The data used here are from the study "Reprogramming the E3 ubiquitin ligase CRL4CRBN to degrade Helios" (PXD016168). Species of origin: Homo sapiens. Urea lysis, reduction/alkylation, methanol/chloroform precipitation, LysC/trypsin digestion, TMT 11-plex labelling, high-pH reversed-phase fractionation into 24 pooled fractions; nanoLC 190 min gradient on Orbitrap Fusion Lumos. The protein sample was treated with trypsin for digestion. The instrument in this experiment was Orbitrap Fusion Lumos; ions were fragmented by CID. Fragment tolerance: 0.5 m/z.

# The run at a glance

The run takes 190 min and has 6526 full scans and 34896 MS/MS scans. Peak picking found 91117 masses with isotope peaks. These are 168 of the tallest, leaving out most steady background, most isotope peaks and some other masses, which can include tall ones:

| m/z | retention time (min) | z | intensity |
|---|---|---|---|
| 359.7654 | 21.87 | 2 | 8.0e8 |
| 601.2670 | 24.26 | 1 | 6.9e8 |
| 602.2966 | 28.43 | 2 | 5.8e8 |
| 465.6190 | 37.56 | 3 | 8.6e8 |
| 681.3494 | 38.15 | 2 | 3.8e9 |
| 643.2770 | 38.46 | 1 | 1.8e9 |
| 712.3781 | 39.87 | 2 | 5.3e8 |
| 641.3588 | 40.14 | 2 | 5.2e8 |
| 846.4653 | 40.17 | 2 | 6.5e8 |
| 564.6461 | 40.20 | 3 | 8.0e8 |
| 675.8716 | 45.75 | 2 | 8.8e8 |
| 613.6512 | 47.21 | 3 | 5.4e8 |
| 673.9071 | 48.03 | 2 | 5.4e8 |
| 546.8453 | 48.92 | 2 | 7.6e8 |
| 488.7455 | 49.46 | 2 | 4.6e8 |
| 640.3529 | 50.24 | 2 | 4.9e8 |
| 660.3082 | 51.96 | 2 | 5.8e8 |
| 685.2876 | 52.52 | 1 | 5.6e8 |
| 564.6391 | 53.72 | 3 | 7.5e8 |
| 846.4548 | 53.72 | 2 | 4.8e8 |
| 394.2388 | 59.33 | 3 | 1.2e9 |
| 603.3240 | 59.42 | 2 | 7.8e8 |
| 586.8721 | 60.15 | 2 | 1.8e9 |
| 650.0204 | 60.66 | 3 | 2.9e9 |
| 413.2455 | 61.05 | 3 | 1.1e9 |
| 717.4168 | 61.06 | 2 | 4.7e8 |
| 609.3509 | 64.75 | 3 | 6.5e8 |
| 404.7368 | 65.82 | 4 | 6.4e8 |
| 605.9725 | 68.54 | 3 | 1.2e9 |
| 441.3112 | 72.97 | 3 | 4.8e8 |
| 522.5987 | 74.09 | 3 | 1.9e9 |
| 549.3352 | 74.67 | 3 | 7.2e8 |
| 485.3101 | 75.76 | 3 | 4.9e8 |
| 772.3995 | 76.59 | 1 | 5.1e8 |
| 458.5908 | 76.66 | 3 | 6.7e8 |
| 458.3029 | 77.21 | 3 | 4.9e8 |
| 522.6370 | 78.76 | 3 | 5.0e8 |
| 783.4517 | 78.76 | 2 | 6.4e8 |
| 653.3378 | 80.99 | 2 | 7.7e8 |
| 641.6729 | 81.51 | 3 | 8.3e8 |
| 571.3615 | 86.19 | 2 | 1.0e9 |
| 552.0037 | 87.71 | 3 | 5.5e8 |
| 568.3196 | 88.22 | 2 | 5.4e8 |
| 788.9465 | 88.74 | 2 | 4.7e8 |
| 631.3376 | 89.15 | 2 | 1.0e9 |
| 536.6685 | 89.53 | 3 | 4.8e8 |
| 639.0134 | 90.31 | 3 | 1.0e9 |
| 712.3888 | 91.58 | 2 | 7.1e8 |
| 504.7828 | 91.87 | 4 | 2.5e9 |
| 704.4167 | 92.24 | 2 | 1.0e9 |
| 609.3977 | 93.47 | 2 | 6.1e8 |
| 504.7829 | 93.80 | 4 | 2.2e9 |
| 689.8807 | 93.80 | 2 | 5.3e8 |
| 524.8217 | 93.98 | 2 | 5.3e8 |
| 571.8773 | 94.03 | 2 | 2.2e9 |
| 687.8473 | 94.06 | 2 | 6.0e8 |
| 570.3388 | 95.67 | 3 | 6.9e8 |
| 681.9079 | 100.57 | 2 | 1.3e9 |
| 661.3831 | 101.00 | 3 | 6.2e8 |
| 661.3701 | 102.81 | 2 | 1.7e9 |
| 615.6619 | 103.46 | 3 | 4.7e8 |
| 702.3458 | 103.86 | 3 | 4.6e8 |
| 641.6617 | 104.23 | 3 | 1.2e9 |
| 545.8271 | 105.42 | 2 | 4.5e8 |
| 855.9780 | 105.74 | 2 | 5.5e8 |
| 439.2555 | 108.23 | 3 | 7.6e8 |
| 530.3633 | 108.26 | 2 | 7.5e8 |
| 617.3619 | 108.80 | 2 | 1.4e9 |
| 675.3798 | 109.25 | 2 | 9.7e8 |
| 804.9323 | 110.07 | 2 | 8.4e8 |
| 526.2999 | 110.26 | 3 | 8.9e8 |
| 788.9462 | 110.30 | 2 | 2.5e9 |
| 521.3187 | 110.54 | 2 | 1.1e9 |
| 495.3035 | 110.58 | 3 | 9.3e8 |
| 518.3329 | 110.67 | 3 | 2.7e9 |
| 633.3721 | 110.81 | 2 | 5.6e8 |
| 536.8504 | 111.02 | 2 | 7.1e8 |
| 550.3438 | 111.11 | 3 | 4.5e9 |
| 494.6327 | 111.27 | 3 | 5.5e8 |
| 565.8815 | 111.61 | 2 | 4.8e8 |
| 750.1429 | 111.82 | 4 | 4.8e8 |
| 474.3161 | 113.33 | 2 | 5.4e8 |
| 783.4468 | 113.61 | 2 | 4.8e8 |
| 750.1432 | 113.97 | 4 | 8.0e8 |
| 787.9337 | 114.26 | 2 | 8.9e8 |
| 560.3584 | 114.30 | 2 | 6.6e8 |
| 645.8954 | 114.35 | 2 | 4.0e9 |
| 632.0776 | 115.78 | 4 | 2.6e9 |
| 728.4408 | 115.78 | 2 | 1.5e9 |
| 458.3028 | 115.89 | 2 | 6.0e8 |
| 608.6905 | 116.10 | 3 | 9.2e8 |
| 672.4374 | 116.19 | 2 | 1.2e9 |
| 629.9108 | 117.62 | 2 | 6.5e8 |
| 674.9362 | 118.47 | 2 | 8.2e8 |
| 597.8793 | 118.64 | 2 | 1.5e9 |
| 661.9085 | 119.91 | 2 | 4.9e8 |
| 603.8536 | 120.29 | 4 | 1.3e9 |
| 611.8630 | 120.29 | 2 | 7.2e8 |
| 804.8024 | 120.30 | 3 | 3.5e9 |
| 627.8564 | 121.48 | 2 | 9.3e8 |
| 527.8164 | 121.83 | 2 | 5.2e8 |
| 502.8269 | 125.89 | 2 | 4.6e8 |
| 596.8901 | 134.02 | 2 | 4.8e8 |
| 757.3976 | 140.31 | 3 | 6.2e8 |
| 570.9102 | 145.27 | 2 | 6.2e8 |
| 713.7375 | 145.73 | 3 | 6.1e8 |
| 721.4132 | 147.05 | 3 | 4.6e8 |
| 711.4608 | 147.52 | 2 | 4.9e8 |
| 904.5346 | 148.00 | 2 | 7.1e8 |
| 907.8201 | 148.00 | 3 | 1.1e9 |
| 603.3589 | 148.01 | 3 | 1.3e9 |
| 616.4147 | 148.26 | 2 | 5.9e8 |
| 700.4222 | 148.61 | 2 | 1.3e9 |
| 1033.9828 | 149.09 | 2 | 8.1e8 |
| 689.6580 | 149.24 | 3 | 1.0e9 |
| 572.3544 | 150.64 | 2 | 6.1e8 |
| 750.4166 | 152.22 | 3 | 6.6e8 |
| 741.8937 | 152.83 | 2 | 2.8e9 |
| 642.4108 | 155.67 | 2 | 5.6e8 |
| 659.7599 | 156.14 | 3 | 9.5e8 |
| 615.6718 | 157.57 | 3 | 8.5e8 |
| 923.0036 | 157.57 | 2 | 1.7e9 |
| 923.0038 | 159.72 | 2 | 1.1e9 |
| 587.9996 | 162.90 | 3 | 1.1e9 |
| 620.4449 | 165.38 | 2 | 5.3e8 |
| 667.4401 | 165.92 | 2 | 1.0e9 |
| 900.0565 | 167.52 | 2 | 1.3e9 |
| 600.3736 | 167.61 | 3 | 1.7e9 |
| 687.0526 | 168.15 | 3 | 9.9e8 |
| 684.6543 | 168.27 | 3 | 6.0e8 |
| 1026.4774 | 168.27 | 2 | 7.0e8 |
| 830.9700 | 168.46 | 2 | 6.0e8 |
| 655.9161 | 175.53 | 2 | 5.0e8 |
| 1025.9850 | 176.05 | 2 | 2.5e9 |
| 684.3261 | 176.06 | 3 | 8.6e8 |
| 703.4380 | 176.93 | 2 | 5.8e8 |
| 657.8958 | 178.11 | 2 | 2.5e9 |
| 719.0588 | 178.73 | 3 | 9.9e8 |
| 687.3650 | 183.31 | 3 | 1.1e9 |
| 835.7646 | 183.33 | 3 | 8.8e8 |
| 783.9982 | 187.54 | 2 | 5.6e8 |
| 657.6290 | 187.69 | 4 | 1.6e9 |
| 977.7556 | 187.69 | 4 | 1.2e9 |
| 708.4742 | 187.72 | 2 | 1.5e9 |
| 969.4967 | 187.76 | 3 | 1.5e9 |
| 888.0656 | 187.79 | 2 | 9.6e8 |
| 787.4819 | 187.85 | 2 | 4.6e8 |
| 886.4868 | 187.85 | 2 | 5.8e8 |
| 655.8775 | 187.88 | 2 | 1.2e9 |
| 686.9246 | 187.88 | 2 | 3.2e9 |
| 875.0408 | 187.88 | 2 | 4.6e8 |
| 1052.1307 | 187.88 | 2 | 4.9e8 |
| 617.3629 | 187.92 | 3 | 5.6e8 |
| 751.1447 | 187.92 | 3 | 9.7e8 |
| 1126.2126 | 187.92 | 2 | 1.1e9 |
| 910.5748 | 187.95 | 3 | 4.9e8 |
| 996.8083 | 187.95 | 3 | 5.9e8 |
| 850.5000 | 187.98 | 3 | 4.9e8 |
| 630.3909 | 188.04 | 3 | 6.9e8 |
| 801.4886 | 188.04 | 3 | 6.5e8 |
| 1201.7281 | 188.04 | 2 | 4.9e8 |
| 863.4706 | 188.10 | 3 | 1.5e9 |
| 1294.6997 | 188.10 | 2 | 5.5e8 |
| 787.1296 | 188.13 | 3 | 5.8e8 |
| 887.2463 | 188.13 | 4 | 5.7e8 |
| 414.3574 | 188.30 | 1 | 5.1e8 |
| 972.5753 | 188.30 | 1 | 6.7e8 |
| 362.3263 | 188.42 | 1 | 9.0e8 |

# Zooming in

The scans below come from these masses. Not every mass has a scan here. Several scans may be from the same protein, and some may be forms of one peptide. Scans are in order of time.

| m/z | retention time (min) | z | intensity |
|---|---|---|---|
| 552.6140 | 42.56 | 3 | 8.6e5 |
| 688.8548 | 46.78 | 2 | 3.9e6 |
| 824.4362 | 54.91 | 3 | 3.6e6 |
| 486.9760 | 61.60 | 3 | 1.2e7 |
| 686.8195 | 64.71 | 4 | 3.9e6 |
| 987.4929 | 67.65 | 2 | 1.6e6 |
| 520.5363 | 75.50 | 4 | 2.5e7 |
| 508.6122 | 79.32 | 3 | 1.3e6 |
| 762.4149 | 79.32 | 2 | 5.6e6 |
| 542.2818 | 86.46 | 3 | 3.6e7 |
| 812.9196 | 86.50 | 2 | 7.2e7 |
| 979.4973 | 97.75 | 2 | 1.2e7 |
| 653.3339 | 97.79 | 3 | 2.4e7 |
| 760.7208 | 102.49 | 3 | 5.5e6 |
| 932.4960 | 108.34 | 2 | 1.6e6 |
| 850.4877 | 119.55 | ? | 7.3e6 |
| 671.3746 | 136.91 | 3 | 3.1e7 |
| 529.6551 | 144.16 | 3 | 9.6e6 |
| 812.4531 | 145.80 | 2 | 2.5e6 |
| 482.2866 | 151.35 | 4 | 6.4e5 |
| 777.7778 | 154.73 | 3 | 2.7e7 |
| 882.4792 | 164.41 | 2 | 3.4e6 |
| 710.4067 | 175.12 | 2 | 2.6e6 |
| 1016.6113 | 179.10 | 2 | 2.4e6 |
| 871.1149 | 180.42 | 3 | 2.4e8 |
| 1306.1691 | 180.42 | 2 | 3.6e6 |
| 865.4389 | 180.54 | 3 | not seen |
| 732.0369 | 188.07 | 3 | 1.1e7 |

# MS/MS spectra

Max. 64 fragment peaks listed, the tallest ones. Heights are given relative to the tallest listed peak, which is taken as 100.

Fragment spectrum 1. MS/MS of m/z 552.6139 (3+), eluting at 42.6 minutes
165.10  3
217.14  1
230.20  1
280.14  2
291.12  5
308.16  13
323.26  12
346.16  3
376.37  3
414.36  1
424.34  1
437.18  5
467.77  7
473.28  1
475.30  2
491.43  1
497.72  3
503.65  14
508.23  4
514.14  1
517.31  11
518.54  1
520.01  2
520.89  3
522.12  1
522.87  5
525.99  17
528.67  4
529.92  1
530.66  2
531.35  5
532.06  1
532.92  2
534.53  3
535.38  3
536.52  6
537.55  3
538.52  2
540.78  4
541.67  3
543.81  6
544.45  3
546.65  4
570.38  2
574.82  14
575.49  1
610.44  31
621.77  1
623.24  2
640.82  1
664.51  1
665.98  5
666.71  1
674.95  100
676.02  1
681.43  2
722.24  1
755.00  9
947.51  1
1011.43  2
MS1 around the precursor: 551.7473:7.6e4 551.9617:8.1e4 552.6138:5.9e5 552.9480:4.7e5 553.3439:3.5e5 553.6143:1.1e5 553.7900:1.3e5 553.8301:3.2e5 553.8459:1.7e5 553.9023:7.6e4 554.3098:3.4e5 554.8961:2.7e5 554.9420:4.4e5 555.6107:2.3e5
Ranking:
1. FC[+57.0215]EADVSSDLRK[+229.1629] [confident, 99%]
From: Histone PARylation factor 1 (HPF1, Q9NWY4) (or a close relative)
Peak labels: b2 (308.16), y3²⁺ (323.26), y1 (376.37), b3 (437.18), y6²⁺ (467.77), y11³⁺ (503.65), b4 (508.23), y7²⁺ (517.31), y8²⁺ (574.82), y9²⁺ (610.44), b5 (623.24), y10-H2O²⁺ (665.98), y10²⁺ (674.95), y11²⁺ (755.00)

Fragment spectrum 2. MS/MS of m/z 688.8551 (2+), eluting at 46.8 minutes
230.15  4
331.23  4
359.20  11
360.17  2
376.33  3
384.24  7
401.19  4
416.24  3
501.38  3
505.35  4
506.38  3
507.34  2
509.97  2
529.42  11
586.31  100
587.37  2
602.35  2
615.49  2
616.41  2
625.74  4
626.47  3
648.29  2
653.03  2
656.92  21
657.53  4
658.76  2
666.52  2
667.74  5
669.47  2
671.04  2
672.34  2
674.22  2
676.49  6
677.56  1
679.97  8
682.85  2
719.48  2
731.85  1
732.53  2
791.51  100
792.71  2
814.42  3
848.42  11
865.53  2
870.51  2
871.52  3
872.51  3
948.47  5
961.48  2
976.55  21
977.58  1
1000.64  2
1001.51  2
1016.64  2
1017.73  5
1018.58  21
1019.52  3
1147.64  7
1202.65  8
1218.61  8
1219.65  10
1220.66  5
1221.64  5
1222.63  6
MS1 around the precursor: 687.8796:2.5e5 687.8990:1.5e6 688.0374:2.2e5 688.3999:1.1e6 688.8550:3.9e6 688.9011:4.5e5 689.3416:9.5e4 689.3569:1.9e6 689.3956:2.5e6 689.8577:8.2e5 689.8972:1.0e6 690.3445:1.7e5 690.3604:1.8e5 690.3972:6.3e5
Ranking:
1. [+229.1629]-EGIFDGQPER [confident, 99%]
From: Breast cancer type 2 susceptibility protein (BRCA2, P51587)
Peak labels: a1 (331.23), b1 (359.20), b1 M+1 (360.17), y3-NH3 (384.24), y3 (401.19), b2 (416.24), a3 (501.38), b3 or y4 (529.42), y5 (586.31), y5 M+1 (587.37), b4 (676.49), b4 M+1 (677.56), parent-H2O²⁺ (679.97), b5 (791.51), y7 (848.42), b7 (976.55), b7 M+1 (977.58), y9-NH3 (1001.51), y9 (1018.58), y9 M+1 (1019.52), b9 (1202.65)

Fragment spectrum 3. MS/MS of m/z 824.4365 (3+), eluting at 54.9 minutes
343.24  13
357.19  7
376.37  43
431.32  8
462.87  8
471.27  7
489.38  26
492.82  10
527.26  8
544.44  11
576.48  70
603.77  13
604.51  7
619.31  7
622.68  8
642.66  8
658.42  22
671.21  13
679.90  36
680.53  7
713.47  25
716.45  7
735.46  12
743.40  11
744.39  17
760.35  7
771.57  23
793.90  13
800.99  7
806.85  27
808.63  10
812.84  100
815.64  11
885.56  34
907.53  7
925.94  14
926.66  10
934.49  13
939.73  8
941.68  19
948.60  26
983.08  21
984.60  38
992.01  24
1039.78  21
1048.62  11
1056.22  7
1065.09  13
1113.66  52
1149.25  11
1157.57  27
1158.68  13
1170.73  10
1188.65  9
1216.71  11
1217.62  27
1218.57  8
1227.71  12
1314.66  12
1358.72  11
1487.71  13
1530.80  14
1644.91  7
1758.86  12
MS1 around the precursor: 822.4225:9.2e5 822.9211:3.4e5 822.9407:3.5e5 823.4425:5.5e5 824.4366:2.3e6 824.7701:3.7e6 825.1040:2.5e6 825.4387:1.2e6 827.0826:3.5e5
Ranking:
1. [+229.1629]-LSNNLNVEGGSSENNHSIK[+229.1629] [confident, 99%]
From: Breast cancer type 2 susceptibility protein (BRCA2, P51587)
Peak labels: b1 (343.24), y4²⁺ (357.19), y1 (376.37), y2 (489.38), b7²⁺ (492.82), b3-NH3 (527.26), b3 (544.44), y3 (576.48), y9²⁺ (622.68), b4 (658.42), y11²⁺ (679.90), y4 (713.47), y12-H2O²⁺ (735.46), y12²⁺ (744.39), b5 (771.57), y13²⁺ (793.90), b6 (885.56), y15²⁺ (907.53), b16-H2O²⁺ (939.73), y6 (941.68), b16²⁺ (948.60), b17-H2O²⁺ (983.08), b7 (984.60), b17²⁺ (992.01), b18-H2O²⁺ (1039.78), b18²⁺ (1048.62), y18-H2O²⁺ (1056.22), y18²⁺ (1065.09), b8 (1113.66), y8 (1157.57), y8 M+1 (1158.68), b9 (1170.73), b10 (1227.71), b11 (1314.66), y11 (1358.72), y12 (1487.71), b13 (1530.80), b14 (1644.91), b15 (1758.86)

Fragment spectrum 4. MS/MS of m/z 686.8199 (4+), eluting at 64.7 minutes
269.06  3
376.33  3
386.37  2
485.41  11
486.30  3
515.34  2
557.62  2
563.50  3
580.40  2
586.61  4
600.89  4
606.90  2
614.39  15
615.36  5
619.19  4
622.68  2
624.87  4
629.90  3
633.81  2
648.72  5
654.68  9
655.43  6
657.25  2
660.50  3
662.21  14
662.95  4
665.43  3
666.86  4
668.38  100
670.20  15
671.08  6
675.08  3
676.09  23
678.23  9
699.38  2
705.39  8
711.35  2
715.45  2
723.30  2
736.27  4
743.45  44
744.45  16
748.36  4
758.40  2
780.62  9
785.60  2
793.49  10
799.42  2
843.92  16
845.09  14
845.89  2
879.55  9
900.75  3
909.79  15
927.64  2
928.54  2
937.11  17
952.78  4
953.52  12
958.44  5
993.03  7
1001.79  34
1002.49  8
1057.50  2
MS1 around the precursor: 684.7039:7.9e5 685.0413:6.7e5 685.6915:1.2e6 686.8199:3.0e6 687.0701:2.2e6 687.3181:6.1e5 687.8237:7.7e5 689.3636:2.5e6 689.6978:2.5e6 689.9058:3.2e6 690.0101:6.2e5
Ranking:
1. [+229.1629]-VGVEEPSEEDQNEHHWQYFR [confident, 99%]
From: Sodium/hydrogen exchanger 7 (SLC9A7, Q96T83)
Peak labels: b2 (386.37), b3 or y3 (485.41), b4 (614.39), b4 M+1 (615.36), y15-H2O³⁺ (662.21), y15³⁺ (668.38), b5 (743.45), b5 M+1 (744.45), y11²⁺ (780.62), y5 (799.42), y13²⁺ (909.79), b7 (927.64), y15²⁺ (1001.79)

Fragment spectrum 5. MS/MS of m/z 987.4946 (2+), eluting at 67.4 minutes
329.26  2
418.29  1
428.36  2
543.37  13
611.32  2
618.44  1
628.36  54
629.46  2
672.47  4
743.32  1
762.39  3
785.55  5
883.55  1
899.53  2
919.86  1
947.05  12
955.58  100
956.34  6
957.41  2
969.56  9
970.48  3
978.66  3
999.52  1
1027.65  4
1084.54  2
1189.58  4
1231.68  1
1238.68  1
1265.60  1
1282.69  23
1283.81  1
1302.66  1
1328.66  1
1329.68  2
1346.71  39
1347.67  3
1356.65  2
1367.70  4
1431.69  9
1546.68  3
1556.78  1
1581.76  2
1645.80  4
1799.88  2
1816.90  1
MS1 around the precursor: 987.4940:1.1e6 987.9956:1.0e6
Ranking:
1. [+229.1629]-VVDEINQGM[+15.9949]DPINER [confident, 99%]
From: Structural maintenance of chromosomes protein 5 (SMC5, Q8IY18)
Peak labels: b1 (329.26), y3 (418.29), b2 (428.36), b3 (543.37), y5 (628.36), y5 M+1 (629.46), b4 (672.47), b5 (785.55), b6 (899.53), parent-H2O²⁺ (978.66), b7 (1027.65), y10 (1189.58), b9 (1231.68), b10-H2O (1328.66), b10-NH3 (1329.68), b10 (1346.71), b10 M+1 (1347.67), y12 (1431.69), y13 (1546.68), y14 (1645.80), b14 (1799.88)

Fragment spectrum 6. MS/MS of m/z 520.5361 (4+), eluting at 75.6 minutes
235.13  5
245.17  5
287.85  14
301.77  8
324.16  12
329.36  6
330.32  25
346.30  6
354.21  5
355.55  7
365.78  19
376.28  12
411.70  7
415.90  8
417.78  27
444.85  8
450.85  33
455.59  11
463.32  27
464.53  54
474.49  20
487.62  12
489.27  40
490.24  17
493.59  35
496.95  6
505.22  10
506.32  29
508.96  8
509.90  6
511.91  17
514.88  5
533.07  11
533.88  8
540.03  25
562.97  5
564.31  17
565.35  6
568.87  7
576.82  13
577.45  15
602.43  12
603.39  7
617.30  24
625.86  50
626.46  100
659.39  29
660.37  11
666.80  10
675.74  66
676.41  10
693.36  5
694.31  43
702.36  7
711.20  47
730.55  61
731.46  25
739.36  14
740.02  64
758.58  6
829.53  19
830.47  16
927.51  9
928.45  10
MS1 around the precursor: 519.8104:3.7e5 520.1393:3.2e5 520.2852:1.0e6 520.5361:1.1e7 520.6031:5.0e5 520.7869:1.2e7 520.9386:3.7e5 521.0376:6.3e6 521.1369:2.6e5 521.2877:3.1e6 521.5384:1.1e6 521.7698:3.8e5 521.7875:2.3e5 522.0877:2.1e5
Ranking:
1. [+229.1629]-VC[+57.0215]IGAVWHPHETSK[+229.1629] [confident, 99%]
From: Pre-mRNA-processing factor 17 (CDC40, O60508)
Peak labels: b1 (329.36), y1 (376.28), y8³⁺ (417.78), y9³⁺ (450.85), y2 (463.32), y6²⁺ (464.53), y10³⁺ (474.49), b2 (489.27), b2 M+1 (490.24), y11³⁺ (493.59), y7²⁺ (533.07), y3 (564.31), y3 M+1 (565.35), b8²⁺ (576.82), b3 (602.43), b4 (659.39), b4 M+1 (660.37), y9²⁺ (675.74), y4-NH3 (676.41), y4 (693.36), b10²⁺ (694.31), y10²⁺ (711.20), b5 or y11-H2O²⁺ (730.55), y11²⁺ (739.36), b11²⁺ (758.58), b6 (829.53), y5 (830.47), y6 (927.51)

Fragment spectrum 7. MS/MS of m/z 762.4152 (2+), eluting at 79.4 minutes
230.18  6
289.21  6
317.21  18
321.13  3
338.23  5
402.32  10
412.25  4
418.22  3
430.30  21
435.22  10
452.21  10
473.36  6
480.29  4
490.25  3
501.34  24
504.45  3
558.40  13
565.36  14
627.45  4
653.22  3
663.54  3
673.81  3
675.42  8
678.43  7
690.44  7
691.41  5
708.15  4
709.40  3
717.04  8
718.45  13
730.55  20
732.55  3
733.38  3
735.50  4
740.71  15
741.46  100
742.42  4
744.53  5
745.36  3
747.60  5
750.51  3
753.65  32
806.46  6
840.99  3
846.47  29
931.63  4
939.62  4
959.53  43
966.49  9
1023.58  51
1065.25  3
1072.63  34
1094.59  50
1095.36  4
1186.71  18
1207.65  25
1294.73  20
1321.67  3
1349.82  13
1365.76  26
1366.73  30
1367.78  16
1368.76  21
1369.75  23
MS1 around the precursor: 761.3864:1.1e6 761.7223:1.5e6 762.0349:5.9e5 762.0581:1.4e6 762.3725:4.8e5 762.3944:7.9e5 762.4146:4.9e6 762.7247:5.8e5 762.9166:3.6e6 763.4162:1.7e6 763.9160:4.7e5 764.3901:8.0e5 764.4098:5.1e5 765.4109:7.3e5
Ranking:
1. [+229.1629]-SLAGC[+57.0215]QIINYR [confident, 99%]
From: Clathrin heavy chain 1 (CLTC, Q00610)
Peak labels: a1 (289.21), b1 (317.21), y2-NH3 (321.13), y2 (338.23), a2 (402.32), b2-H2O (412.25), b2 (430.30), y3-NH3 (435.22), y3 (452.21), a3 (473.36), b3 (501.34), b4 (558.40), y4 (565.36), y5 (678.43), a5 (690.44), b5 (718.45), parent-H2O²⁺ (753.65), y6 (806.46), b6 (846.47), a7 (931.63), b7 (959.53), y7 (966.49), y8 (1023.58), b8 (1072.63), y9 (1094.59), b9 (1186.71), y10 (1207.65), a10 (1321.67), b10 (1349.82)

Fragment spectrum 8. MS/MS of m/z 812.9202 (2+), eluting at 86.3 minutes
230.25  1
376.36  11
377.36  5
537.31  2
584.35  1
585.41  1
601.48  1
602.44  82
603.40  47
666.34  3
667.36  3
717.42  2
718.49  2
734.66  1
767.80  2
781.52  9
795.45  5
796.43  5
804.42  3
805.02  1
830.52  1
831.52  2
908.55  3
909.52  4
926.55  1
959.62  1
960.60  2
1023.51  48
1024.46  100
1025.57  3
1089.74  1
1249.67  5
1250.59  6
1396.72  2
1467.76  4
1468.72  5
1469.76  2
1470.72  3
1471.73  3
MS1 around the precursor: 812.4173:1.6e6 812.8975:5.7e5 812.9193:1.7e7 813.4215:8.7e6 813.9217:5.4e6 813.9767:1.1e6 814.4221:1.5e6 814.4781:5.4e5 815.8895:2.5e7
Ranking:
1. [+229.1629]-FC[+57.0215]EELDPEK[+229.1629] [confident, 99%]
From: Histone PARylation factor 1 (HPF1, Q9NWY4)
Peak labels: y1 (376.36), b2 (537.31), y3-NH3 (585.41), y3 (602.44), b3 (666.34), y4 (717.42), b4 (795.45), b5 (908.55), b6 (1023.51), b8 (1249.67)

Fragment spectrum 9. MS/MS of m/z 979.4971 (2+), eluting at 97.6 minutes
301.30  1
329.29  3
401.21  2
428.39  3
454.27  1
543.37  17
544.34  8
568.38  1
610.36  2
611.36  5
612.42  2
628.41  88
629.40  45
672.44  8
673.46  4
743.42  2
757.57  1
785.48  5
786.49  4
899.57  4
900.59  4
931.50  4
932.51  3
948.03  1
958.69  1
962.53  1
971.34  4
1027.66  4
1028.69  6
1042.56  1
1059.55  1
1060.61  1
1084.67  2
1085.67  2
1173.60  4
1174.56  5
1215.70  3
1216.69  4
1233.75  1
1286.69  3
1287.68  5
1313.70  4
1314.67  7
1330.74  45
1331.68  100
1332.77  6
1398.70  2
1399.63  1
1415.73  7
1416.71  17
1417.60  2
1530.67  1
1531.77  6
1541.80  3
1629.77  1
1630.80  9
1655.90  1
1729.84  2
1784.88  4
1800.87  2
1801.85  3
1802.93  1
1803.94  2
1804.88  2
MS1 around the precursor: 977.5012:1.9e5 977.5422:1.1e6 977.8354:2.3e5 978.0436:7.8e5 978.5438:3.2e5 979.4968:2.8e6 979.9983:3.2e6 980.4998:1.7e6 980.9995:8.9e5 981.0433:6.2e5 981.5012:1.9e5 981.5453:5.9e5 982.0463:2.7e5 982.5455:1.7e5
Against scan 5, this peptide measures about 15.99 Da lighter. Recurring here: that scan's b1, b2, b3, b4, b5, b6, b7 and y5. Moved by the same mass: scan 5's b9 to 1215.70, b10 to 1330.74, y10 to 1173.60, y12 to 1415.73.
Ranking:
1. [+229.1629]-VVDEINQGMDPINER [confident, 99%]
From: Structural maintenance of chromosomes protein 5 (SMC5, Q8IY18)
Peak labels: a1 (301.30), b1 (329.29), b2 (428.39), b3 (543.37), b3 M+1 (544.34), y5-NH3 (611.36), y5-NH3 M+1 (612.42), y5 (628.41), y5 M+1 (629.40), b4 (672.44), b4 M+1 (673.46), y6 (743.42), b5 (785.48), b6 (899.57), y8 (931.50), b7 (1027.66), b8 (1084.67), b8 M+1 (1085.67), y10 (1173.60), b9 (1215.70), y11 (1286.69), b10-NH3 (1313.70), b10 (1330.74), y12 (1415.73)

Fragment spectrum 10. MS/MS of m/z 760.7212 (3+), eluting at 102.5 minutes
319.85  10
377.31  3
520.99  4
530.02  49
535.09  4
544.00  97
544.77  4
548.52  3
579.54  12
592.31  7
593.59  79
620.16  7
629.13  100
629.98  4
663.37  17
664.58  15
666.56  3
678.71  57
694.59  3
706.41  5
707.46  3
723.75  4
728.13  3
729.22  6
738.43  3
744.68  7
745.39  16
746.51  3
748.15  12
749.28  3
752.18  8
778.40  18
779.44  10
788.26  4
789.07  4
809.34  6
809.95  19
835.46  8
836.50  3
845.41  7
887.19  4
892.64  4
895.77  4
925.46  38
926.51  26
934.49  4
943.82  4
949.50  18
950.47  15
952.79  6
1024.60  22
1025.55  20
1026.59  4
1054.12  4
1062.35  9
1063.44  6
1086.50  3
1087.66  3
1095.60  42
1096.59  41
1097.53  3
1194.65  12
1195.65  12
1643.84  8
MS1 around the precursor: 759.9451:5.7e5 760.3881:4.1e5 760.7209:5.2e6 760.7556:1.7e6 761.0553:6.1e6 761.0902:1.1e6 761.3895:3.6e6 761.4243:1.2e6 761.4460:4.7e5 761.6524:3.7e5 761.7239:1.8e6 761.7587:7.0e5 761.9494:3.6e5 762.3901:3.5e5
Ranking:
1. [+229.1629]-FLSEEGGHVAVFDATNTTR [confident, 99%]
From: 6-phosphofructo-2-kinase/fructose-2,6-bisphosphatase 4 (PFKFB4, Q16877)
Peak labels: b8²⁺ (544.00), y10²⁺ (548.52), y5 (592.31), b9²⁺ (593.59), b10²⁺ (629.13), y6 (663.37), y12²⁺ (666.56), b11²⁺ (678.71), b4 (706.41), b12²⁺ (752.18), y7 (778.40), y7 M+1 (779.44), b13²⁺ (809.34), b5 (835.46), b5 M+1 (836.50), b14²⁺ (845.41), y8 (925.46), y8 M+1 (926.51), b7 (949.50), y9 (1024.60), b8 (1086.50), y10 (1095.60), y11 (1194.65)

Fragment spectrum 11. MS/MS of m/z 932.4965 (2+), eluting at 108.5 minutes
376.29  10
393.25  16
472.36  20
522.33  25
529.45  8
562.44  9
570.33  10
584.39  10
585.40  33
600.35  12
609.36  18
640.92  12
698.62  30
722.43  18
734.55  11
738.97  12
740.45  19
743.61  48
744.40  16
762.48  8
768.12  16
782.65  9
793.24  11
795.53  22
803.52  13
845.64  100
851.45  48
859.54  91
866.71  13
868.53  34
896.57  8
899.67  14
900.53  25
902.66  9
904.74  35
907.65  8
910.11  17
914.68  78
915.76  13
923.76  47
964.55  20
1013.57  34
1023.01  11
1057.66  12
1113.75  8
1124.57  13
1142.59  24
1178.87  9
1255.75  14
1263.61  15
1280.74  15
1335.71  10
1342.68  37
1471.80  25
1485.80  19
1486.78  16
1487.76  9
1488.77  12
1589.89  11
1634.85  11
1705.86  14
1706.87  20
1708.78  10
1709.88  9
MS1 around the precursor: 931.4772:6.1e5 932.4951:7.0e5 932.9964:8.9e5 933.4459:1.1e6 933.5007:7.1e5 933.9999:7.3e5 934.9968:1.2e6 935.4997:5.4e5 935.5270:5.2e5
Ranking:
1. [+229.1629]-YESLELC[+57.0215]RPVLQQ [confident, 99%]
From: Clathrin heavy chain 1 (CLTC, Q00610)
Peak labels: b1 (393.25), b2 (522.33), y5 (584.39), b3 (609.36), b8²⁺ (640.92), b4 (722.43), b10²⁺ (738.97), y6 (740.45), b11²⁺ (795.53), b5 (851.45), b12²⁺ (859.54), y7 (900.53), parent-H2O²⁺ (923.76), b6 (964.55), y8 (1013.57), b7 (1124.57), y9 (1142.59), y10 (1255.75), b8-NH3 (1263.61), b8 (1280.74), y11 (1342.68), y12 (1471.80), b11 (1589.89)

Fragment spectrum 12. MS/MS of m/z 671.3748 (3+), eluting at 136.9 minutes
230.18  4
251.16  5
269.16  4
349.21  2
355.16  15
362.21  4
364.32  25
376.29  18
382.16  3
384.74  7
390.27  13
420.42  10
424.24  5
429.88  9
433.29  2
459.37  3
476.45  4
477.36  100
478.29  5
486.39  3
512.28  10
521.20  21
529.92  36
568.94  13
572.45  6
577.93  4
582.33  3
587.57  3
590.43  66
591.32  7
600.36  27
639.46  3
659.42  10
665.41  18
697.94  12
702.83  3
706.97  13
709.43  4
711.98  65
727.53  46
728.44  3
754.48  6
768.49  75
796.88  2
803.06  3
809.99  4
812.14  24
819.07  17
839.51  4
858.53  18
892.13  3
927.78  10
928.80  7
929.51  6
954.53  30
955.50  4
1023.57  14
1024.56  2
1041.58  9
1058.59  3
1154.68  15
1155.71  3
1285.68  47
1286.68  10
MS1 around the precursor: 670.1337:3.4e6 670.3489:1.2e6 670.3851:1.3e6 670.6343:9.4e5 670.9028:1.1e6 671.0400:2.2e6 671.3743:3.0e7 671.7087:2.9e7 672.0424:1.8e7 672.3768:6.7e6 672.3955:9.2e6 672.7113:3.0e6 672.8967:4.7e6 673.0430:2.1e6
Ranking:
1. [+229.1629]-C[+57.0215]PLPAADSLMHLTK[+229.1629] [confident, 99%]
From: Pre-mRNA-processing factor 17 (CDC40, O60508)
Peak labels: a1 (362.21), y4²⁺ (364.32), y1 (376.29), b1 (390.27), b6²⁺ (420.42), y5²⁺ (429.88), y2 (477.36), y2 M+1 (478.29), y6²⁺ (486.39), b8-H2O²⁺ (512.28), y7²⁺ (529.92), b9-H2O²⁺ (568.94), b9²⁺ (577.93), b3-H2O (582.33), y8²⁺ (587.57), y3 (590.43), y3 M+1 (591.32), b3 (600.36), parent-H2O³⁺ (665.41), y11-H2O²⁺ (697.94), y11²⁺ (706.97), y4-H2O (709.43), b11²⁺ (711.98), y4 (727.53), y4 M+1 (728.44), y12-H2O²⁺ (754.48), b5 or b12²⁺ (768.49), y13-H2O²⁺ (803.06), b13-H2O²⁺ (809.99), y13²⁺ (812.14), b13²⁺ (819.07), b6 (839.51), y5 (858.53), b7 (954.53), b7 M+1 (955.50), b8-H2O (1023.57), b8-H2O M+1 (1024.56), b8 (1041.58), y7 (1058.59), b9 (1154.68), b10 (1285.68), b10 M+1 (1286.68)

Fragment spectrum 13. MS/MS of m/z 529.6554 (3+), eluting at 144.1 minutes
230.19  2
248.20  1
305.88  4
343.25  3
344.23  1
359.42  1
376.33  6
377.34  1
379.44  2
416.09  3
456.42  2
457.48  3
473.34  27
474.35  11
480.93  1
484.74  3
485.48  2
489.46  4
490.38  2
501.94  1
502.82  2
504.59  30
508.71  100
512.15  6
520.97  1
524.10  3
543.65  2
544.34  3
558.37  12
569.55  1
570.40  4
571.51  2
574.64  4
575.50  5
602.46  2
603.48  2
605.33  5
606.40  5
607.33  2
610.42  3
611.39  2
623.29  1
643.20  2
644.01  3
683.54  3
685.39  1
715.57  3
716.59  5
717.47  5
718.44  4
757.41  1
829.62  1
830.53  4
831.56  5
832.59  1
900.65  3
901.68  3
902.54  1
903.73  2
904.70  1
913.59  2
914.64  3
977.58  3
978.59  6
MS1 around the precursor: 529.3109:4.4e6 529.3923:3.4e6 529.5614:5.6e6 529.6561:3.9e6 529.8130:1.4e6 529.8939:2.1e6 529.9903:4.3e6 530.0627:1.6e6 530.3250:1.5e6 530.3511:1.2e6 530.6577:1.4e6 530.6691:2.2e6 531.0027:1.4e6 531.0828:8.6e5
Ranking:
1. [+229.1629]-ILNFLM[+15.9949]HPK[+229.1629] [confident, 99%]
From: Protein DEK (DEK, P35659)
Peak labels: b1 (343.25), y1 (376.33), y1 M+1 (377.34), y4²⁺ (379.44), b2 (456.42), y2 (473.34), y2 M+1 (474.35), b6²⁺ (489.46), b3 (570.40), b8²⁺ (606.40), y3 (610.42), y4 (757.41), b5 (830.53), b6 (977.58)

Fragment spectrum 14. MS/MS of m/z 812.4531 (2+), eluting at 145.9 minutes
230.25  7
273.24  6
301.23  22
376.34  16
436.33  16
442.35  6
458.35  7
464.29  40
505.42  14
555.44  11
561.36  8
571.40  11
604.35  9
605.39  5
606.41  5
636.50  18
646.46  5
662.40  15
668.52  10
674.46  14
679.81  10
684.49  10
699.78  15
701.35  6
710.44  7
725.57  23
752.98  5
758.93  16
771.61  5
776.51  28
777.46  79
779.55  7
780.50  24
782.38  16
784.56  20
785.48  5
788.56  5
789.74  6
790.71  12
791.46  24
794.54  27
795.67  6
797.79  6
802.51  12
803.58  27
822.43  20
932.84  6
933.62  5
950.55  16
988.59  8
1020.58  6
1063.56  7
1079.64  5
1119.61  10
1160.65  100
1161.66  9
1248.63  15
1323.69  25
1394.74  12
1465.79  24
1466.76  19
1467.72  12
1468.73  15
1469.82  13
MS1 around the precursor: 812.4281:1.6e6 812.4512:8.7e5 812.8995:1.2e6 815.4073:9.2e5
Ranking:
1. [+229.1629]-AYPIQWMEK[+229.1629] [confident, 99%]
From: Breast cancer type 2 susceptibility protein (BRCA2, P51587)
Peak labels: a1 (273.24), b1 (301.23), y1 (376.34), a2 (436.33), b2 (464.29), y2 (505.42), b3 (561.36), y3 (636.50), a4 (646.46), y8²⁺ (662.40), b4 (674.46), b5-H2O (784.56), b5 (802.51), parent-H2O²⁺ (803.58), y4 (822.43), y5 (950.55), b6 (988.59), y6 (1063.56), b7 (1119.61), y7 (1160.65), y7 M+1 (1161.66), b8 (1248.63), y8 (1323.69)

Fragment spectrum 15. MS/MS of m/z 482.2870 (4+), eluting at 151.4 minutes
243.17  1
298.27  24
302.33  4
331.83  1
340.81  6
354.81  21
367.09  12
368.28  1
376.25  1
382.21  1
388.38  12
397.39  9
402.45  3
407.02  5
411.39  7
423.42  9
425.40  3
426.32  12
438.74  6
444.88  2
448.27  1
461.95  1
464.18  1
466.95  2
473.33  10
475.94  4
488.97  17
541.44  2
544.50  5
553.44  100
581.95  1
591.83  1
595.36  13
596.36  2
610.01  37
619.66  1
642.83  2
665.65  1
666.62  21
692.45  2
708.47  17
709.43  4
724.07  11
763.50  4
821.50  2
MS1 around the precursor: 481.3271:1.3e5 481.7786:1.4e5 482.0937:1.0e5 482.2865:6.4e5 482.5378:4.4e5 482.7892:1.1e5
Ranking:
1. [+229.1629]-HLDLIEMLEAK[+229.1629]R [confident, 99%]
From: Structural maintenance of chromosomes protein 5 (SMC5, Q8IY18)
Peak labels: b3²⁺ (298.27), y3²⁺ (302.33), b4²⁺ (354.81), b1 or y4²⁺ (367.09), y8³⁺ (407.02), b5²⁺ (411.39), y5²⁺ (423.42), b6-H2O²⁺ (466.95), b6²⁺ (475.94), y6²⁺ (488.97), y7-H2O²⁺ (544.50), y7²⁺ (553.44), b3 (595.36), b3 M+1 (596.36), y8²⁺ (610.01), y9²⁺ (666.62), b4 (708.47), b4 M+1 (709.43), y10²⁺ (724.07)

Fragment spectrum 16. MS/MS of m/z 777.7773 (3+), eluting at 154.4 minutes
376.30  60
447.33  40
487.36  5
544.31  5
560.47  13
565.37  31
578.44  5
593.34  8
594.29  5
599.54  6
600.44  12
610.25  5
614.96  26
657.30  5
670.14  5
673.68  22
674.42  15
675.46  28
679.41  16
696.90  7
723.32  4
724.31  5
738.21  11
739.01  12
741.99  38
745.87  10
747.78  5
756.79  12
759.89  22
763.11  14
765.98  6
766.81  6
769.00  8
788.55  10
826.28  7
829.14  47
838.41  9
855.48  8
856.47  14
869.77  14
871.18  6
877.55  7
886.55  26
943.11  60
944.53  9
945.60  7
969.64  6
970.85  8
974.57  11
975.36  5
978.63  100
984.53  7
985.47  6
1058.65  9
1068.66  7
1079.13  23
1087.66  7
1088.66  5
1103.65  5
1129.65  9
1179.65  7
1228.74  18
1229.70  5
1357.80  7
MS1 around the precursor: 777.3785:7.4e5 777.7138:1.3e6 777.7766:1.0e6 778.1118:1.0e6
Ranking:
1. [+229.1629]-VSALTQTQAVEGEIDLAK[+229.1629] [confident, 99%]
From: DNA replication licensing factor MCM5 (MCM5, P33992)
Peak labels: y1 (376.30), y2 (447.33), b3 (487.36), y3 (560.47), b9²⁺ (565.37), b4 (600.44), b10²⁺ (614.96), y4 (675.46), b11²⁺ (679.41), y5 (788.55), b14²⁺ (829.14), b15-H2O²⁺ (877.55), b15²⁺ (886.55), b16²⁺ (943.11), b17-H2O²⁺ (969.64), y7 (974.57), b17²⁺ (978.63), b8 (1058.65), y8 (1103.65), b9 (1129.65), b10 (1228.74), b10 M+1 (1229.70), b11 (1357.80)

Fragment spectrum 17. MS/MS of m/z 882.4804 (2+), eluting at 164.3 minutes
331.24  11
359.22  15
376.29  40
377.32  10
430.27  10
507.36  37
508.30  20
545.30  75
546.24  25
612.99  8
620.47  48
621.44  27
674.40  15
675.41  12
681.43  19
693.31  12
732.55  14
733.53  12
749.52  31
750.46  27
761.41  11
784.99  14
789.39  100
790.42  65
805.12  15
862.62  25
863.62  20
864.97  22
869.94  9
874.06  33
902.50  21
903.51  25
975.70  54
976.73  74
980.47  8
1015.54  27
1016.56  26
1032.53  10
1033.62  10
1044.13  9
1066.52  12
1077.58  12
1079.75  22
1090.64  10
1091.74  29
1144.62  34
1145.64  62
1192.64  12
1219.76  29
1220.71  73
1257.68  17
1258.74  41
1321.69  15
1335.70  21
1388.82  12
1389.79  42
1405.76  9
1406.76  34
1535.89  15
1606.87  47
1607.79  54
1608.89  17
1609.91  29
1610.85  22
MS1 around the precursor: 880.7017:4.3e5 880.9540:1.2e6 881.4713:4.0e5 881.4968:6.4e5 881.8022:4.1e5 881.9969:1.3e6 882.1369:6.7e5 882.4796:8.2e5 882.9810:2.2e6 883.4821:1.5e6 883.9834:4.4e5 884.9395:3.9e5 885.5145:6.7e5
Ranking:
1. [+229.1629]-EADEDLLEIMK[+229.1629] [confident, 99%]
From: 3'-5' RNA nuclease TATDN2 (TATDN2, Q93075)
Peak labels: a1 (331.24), b1 (359.22), y1 (376.29), y1 M+1 (377.32), b2 (430.27), y2 (507.36), b3 (545.30), b3 M+1 (546.24), y3 (620.47), b4 (674.40), y4-NH3 (732.55), y4 (749.52), a5 (761.41), b5 (789.39), b5 M+1 (790.42), y5 (862.62), b6 (902.50), y6 (975.70), b7 (1015.54), y7 (1090.64), b8 (1144.62), y8 (1219.76), b9 (1257.68), b10 (1388.82), y10 (1405.76)

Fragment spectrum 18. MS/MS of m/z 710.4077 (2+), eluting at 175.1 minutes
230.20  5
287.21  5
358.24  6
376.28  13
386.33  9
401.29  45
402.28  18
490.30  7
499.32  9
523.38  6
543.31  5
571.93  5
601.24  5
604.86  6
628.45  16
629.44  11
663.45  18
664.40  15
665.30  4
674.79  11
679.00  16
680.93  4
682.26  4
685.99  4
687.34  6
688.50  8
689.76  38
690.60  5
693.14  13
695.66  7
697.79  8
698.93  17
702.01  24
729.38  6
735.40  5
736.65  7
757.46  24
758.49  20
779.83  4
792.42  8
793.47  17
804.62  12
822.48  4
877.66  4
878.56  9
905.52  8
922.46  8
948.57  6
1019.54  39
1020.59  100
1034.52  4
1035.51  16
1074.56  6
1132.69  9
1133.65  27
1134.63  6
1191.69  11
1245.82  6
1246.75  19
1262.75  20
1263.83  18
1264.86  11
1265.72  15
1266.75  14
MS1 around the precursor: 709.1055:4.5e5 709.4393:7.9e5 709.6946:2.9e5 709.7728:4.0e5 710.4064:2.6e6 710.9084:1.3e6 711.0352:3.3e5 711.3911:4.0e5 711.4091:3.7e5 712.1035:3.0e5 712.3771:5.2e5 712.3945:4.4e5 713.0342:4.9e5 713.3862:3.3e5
Ranking:
1. [+229.1629]-GVLEEFDLIR [confident, 99%]
From: Breast cancer type 2 susceptibility protein (BRCA2, P51587)
Peak labels: b1 (287.21), a2 (358.24), b2 (386.33), y3 (401.29), b3 (499.32), b4 (628.45), y5 (663.45), a5 (729.38), b5 (757.46), y6 (792.42), b7 (1019.54), y8 (1034.52), b8 (1132.69), y9 (1133.65), y9 M+1 (1134.63), b9 (1245.82)

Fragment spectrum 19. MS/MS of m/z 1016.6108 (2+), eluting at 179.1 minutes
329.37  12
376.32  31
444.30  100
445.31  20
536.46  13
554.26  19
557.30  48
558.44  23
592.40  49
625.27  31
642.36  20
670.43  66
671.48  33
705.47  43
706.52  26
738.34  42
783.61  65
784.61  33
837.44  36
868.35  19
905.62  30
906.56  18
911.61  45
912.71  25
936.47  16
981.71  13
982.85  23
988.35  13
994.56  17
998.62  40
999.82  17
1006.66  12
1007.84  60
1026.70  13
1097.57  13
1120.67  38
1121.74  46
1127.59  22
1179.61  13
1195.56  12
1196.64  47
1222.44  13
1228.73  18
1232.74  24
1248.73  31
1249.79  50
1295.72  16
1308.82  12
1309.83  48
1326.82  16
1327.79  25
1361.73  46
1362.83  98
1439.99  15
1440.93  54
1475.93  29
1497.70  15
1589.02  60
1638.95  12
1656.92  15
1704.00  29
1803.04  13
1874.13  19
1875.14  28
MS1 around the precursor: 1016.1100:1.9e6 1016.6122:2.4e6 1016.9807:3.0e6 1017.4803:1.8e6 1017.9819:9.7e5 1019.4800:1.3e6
Ranking:
1. [+229.1629]-VDLILQN[+0.9840]TTVISEK[+229.1629] [likely, 75%]
2. [+229.1629]-VDLILQ[+0.9840]NTTVISEK[+229.1629] [unlikely, 15%]
From: Structural maintenance of chromosomes protein 5 (SMC5, Q8IY18)
Peak labels, taking the likeliest candidate: b1 (329.37), y1 (376.32), b2 (444.30), b2 M+1 (445.31), b3 (557.30), b3 M+1 (558.44), y3 (592.40), y9²⁺ (625.27), b4 (670.43), b4 M+1 (671.48), y4 (705.47), y11²⁺ (738.34), b5 (783.61), b5 M+1 (784.61), y6 (905.62), y6 M+1 (906.56), b6 (911.61), b6 M+1 (912.71), y7 (1006.66), parent-H2O²⁺ (1007.84), b7 (1026.70), y8 (1121.74), b8 (1127.59), b9 (1228.73), y9-NH3 (1232.74), y9 (1249.79), b10-H2O (1309.83), b10 (1327.79), y10 (1362.83), b11 (1440.93), y11 (1475.93), y12 (1589.02), b13-H2O (1638.95), b13 (1656.92), y13 (1704.00)

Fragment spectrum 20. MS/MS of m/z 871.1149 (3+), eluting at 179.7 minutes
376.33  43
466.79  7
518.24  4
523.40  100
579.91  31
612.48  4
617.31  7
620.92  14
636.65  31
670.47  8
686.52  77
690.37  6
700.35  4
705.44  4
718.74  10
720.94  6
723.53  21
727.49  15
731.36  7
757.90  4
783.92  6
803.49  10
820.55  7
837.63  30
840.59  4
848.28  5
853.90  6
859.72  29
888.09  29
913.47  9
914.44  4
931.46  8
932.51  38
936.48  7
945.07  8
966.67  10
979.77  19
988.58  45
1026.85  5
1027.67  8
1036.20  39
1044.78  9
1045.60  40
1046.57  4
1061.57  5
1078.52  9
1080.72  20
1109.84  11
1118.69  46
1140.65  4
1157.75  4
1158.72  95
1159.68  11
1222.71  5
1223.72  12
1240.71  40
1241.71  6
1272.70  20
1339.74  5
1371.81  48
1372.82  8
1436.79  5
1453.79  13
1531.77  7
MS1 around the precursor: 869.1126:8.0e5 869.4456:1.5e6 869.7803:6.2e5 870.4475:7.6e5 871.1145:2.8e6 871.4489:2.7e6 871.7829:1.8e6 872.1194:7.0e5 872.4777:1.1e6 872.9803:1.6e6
Ranking:
1. [+229.1629]-GQC[+57.0215]DLELINVC[+57.0215]NENSLFK[+229.1629] [confident, 99%]
From: Clathrin heavy chain 1 (CLTC, Q00610)
Peak labels: y1 (376.33), y2 (523.40), b8²⁺ (579.91), y8²⁺ (620.92), y3 (636.65), y9²⁺ (670.47), b10²⁺ (686.52), b4 (690.37), y4-H2O (705.44), y4 (723.53), y10²⁺ (727.49), y11²⁺ (783.92), b5 (803.49), y5-NH3 (820.55), y5 (837.63), y12²⁺ (840.59), b13²⁺ (888.09), b6 (932.51), b14²⁺ (945.07), y6 (966.67), b15-H2O²⁺ (979.77), b15²⁺ (988.58), b7-H2O (1027.67), b16-H2O²⁺ (1036.20), b7 (1045.60), b7 M+1 (1046.57), y7 (1080.72), b17-H2O²⁺ (1109.84), b17²⁺ (1118.69), b8-H2O (1140.65), b8 (1158.72), b8 M+1 (1159.68), y8-H2O (1222.71), y8-NH3 (1223.72), y8 (1240.71), y8 M+1 (1241.71), b9 (1272.70), y9 (1339.74), b10 (1371.81), b10 M+1 (1372.82), y10-NH3 (1436.79), y10 (1453.79), b11 (1531.77)

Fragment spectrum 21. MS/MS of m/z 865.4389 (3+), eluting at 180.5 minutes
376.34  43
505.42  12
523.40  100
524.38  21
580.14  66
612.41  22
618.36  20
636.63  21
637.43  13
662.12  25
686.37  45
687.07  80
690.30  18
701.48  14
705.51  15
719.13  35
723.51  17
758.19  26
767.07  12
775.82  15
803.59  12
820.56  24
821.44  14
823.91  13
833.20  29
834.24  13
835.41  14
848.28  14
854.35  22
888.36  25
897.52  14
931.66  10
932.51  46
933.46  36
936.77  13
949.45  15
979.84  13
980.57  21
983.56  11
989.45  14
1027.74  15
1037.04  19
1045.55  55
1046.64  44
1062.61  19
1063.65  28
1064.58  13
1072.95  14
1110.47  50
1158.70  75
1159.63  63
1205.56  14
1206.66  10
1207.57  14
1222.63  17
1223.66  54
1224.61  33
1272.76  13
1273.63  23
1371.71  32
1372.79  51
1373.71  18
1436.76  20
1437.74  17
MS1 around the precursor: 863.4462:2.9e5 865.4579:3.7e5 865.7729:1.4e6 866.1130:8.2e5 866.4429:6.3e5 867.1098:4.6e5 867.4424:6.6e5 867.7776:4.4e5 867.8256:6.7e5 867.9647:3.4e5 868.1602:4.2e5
Against scan 20, this peptide measures about 17.03 Da lighter. Shared peaks include that scan's b8, b9, b10, b10²⁺, y1, y2, y3 and y4. Moved by the same mass, divided by the ion's charge: scan 20's b14²⁺ to 936.77, b17²⁺ to 1110.47, y5 to 820.56, y6 to 949.45, y7 to 1063.65.
Ranking:
1. [+229.1629]-GQC[+57.0215]DLELINVC[+57.0215]NEN[-17.0265]SLFK[+229.1629] [likely, 75%]
From: Clathrin heavy chain 1 (CLTC, Q00610), if the peptide is right
Peak labels: y1 (376.34), y2-H2O (505.42), y2 (523.40), y2 M+1 (524.38), y8²⁺ (612.41), y3 (636.63), y9²⁺ (662.12), b10²⁺ (686.37), b4 (690.30), y4-H2O (705.51), y10²⁺ (719.13), y4 (723.51), b5 or y5-NH3 (803.59), y5 (820.56), y5 M+1 (821.44), b6 (932.51), b14²⁺ (936.77), y6 (949.45), b16-H2O²⁺ (1027.74), b7 (1045.55), b7 M+1 (1046.64), y7 (1063.65), y7 M+1 (1064.58), b17²⁺ (1110.47), b8 (1158.70), b8 M+1 (1159.63), y8 (1223.66), y8 M+1 (1224.61), b9 (1272.76), b10 (1371.71), y10 (1436.76), y10 M+1 (1437.74)

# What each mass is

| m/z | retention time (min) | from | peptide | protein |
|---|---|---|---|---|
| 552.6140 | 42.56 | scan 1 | FC[+57.0215]EADVSSDLRK[+229.1629] | HPF1 (or a close relative) |
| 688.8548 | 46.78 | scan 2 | [+229.1629]-EGIFDGQPER | BRCA2 |
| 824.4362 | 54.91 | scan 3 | [+229.1629]-LSNNLNVEGGSSENNHSIK[+229.1629] | BRCA2 |
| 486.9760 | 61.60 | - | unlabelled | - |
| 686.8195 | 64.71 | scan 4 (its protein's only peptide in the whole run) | [+229.1629]-VGVEEPSEEDQNEHHWQYFR | SLC9A7 (rests on one peptide) |
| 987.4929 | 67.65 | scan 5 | [+229.1629]-VVDEINQGM[+15.9949]DPINER | SMC5 |
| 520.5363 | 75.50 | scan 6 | [+229.1629]-VC[+57.0215]IGAVWHPHETSK[+229.1629] | CDC40 |
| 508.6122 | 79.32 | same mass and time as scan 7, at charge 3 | [+229.1629]-SLAGC[+57.0215]QIINYR | CLTC |
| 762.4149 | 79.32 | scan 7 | [+229.1629]-SLAGC[+57.0215]QIINYR | CLTC |
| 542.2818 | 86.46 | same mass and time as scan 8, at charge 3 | [+229.1629]-FC[+57.0215]EELDPEK[+229.1629] | HPF1 |
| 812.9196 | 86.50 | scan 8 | [+229.1629]-FC[+57.0215]EELDPEK[+229.1629] | HPF1 |
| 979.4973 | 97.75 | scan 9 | [+229.1629]-VVDEINQGMDPINER | SMC5 |
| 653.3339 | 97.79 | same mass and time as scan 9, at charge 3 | [+229.1629]-VVDEINQGMDPINER | SMC5 |
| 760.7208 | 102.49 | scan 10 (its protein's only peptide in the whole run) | [+229.1629]-FLSEEGGHVAVFDATNTTR | PFKFB4 (rests on one peptide) |
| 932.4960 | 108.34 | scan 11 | [+229.1629]-YESLELC[+57.0215]RPVLQQ | CLTC |
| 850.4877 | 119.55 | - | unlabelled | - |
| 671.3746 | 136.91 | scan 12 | [+229.1629]-C[+57.0215]PLPAADSLMHLTK[+229.1629] | CDC40 |
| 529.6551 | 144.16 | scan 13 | [+229.1629]-ILNFLM[+15.9949]HPK[+229.1629] | DEK |
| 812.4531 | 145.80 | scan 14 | [+229.1629]-AYPIQWMEK[+229.1629] | BRCA2 |
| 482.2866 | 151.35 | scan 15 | [+229.1629]-HLDLIEMLEAK[+229.1629]R | SMC5 |
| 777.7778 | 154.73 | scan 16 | [+229.1629]-VSALTQTQAVEGEIDLAK[+229.1629] | MCM5 |
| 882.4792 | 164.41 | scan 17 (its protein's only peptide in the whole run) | [+229.1629]-EADEDLLEIMK[+229.1629] | TATDN2 (rests on one peptide) |
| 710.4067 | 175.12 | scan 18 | [+229.1629]-GVLEEFDLIR | BRCA2 |
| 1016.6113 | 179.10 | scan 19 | [+229.1629]-VDLILQN[+0.9840]TTVISEK[+229.1629] (uncertain) | SMC5 |
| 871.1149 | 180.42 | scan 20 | [+229.1629]-GQC[+57.0215]DLELINVC[+57.0215]NENSLFK[+229.1629] | CLTC |
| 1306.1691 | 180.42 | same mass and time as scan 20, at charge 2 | [+229.1629]-GQC[+57.0215]DLELINVC[+57.0215]NENSLFK[+229.1629] | CLTC |
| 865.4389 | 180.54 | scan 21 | [+229.1629]-GQC[+57.0215]DLELINVC[+57.0215]NEN[-17.0265]SLFK[+229.1629] (uncertain) | CLTC, if the peptide is right |
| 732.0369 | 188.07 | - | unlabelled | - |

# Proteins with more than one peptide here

- Scans 1 and 8: 2 peptides of Histone PARylation factor 1 (HPF1, Q9NWY4). These scans cover residues 28-39 and 59-67 of its 346 residues. 1 of the peptides could also come from a close relative.
- Scans 2, 3, 14 and 18: 4 peptides of Breast cancer type 2 susceptibility protein (BRCA2, P51587). These scans cover residues 1695-1704, 2078-2087, 2132-2150 and 2825-2833 of its 3418 residues.
- Scans 5, 9, 15 and 19: 3 peptides of Structural maintenance of chromosomes protein 5 (SMC5, Q8IY18). These scans cover residues 259-270, 768-781 and 1017-1031 of its 1101 residues.
- Scans 6 and 12: 2 peptides of Pre-mRNA-processing factor 17 (CDC40, O60508). These scans cover residues 29-42 and 552-565 of its 579 residues.
- Scans 7, 11 and 20: 3 peptides of Clathrin heavy chain 1 (CLTC, Q00610). These scans cover residues 147-157, 430-442 and 924-941 of its 1675 residues. Scan 21 may belong here too.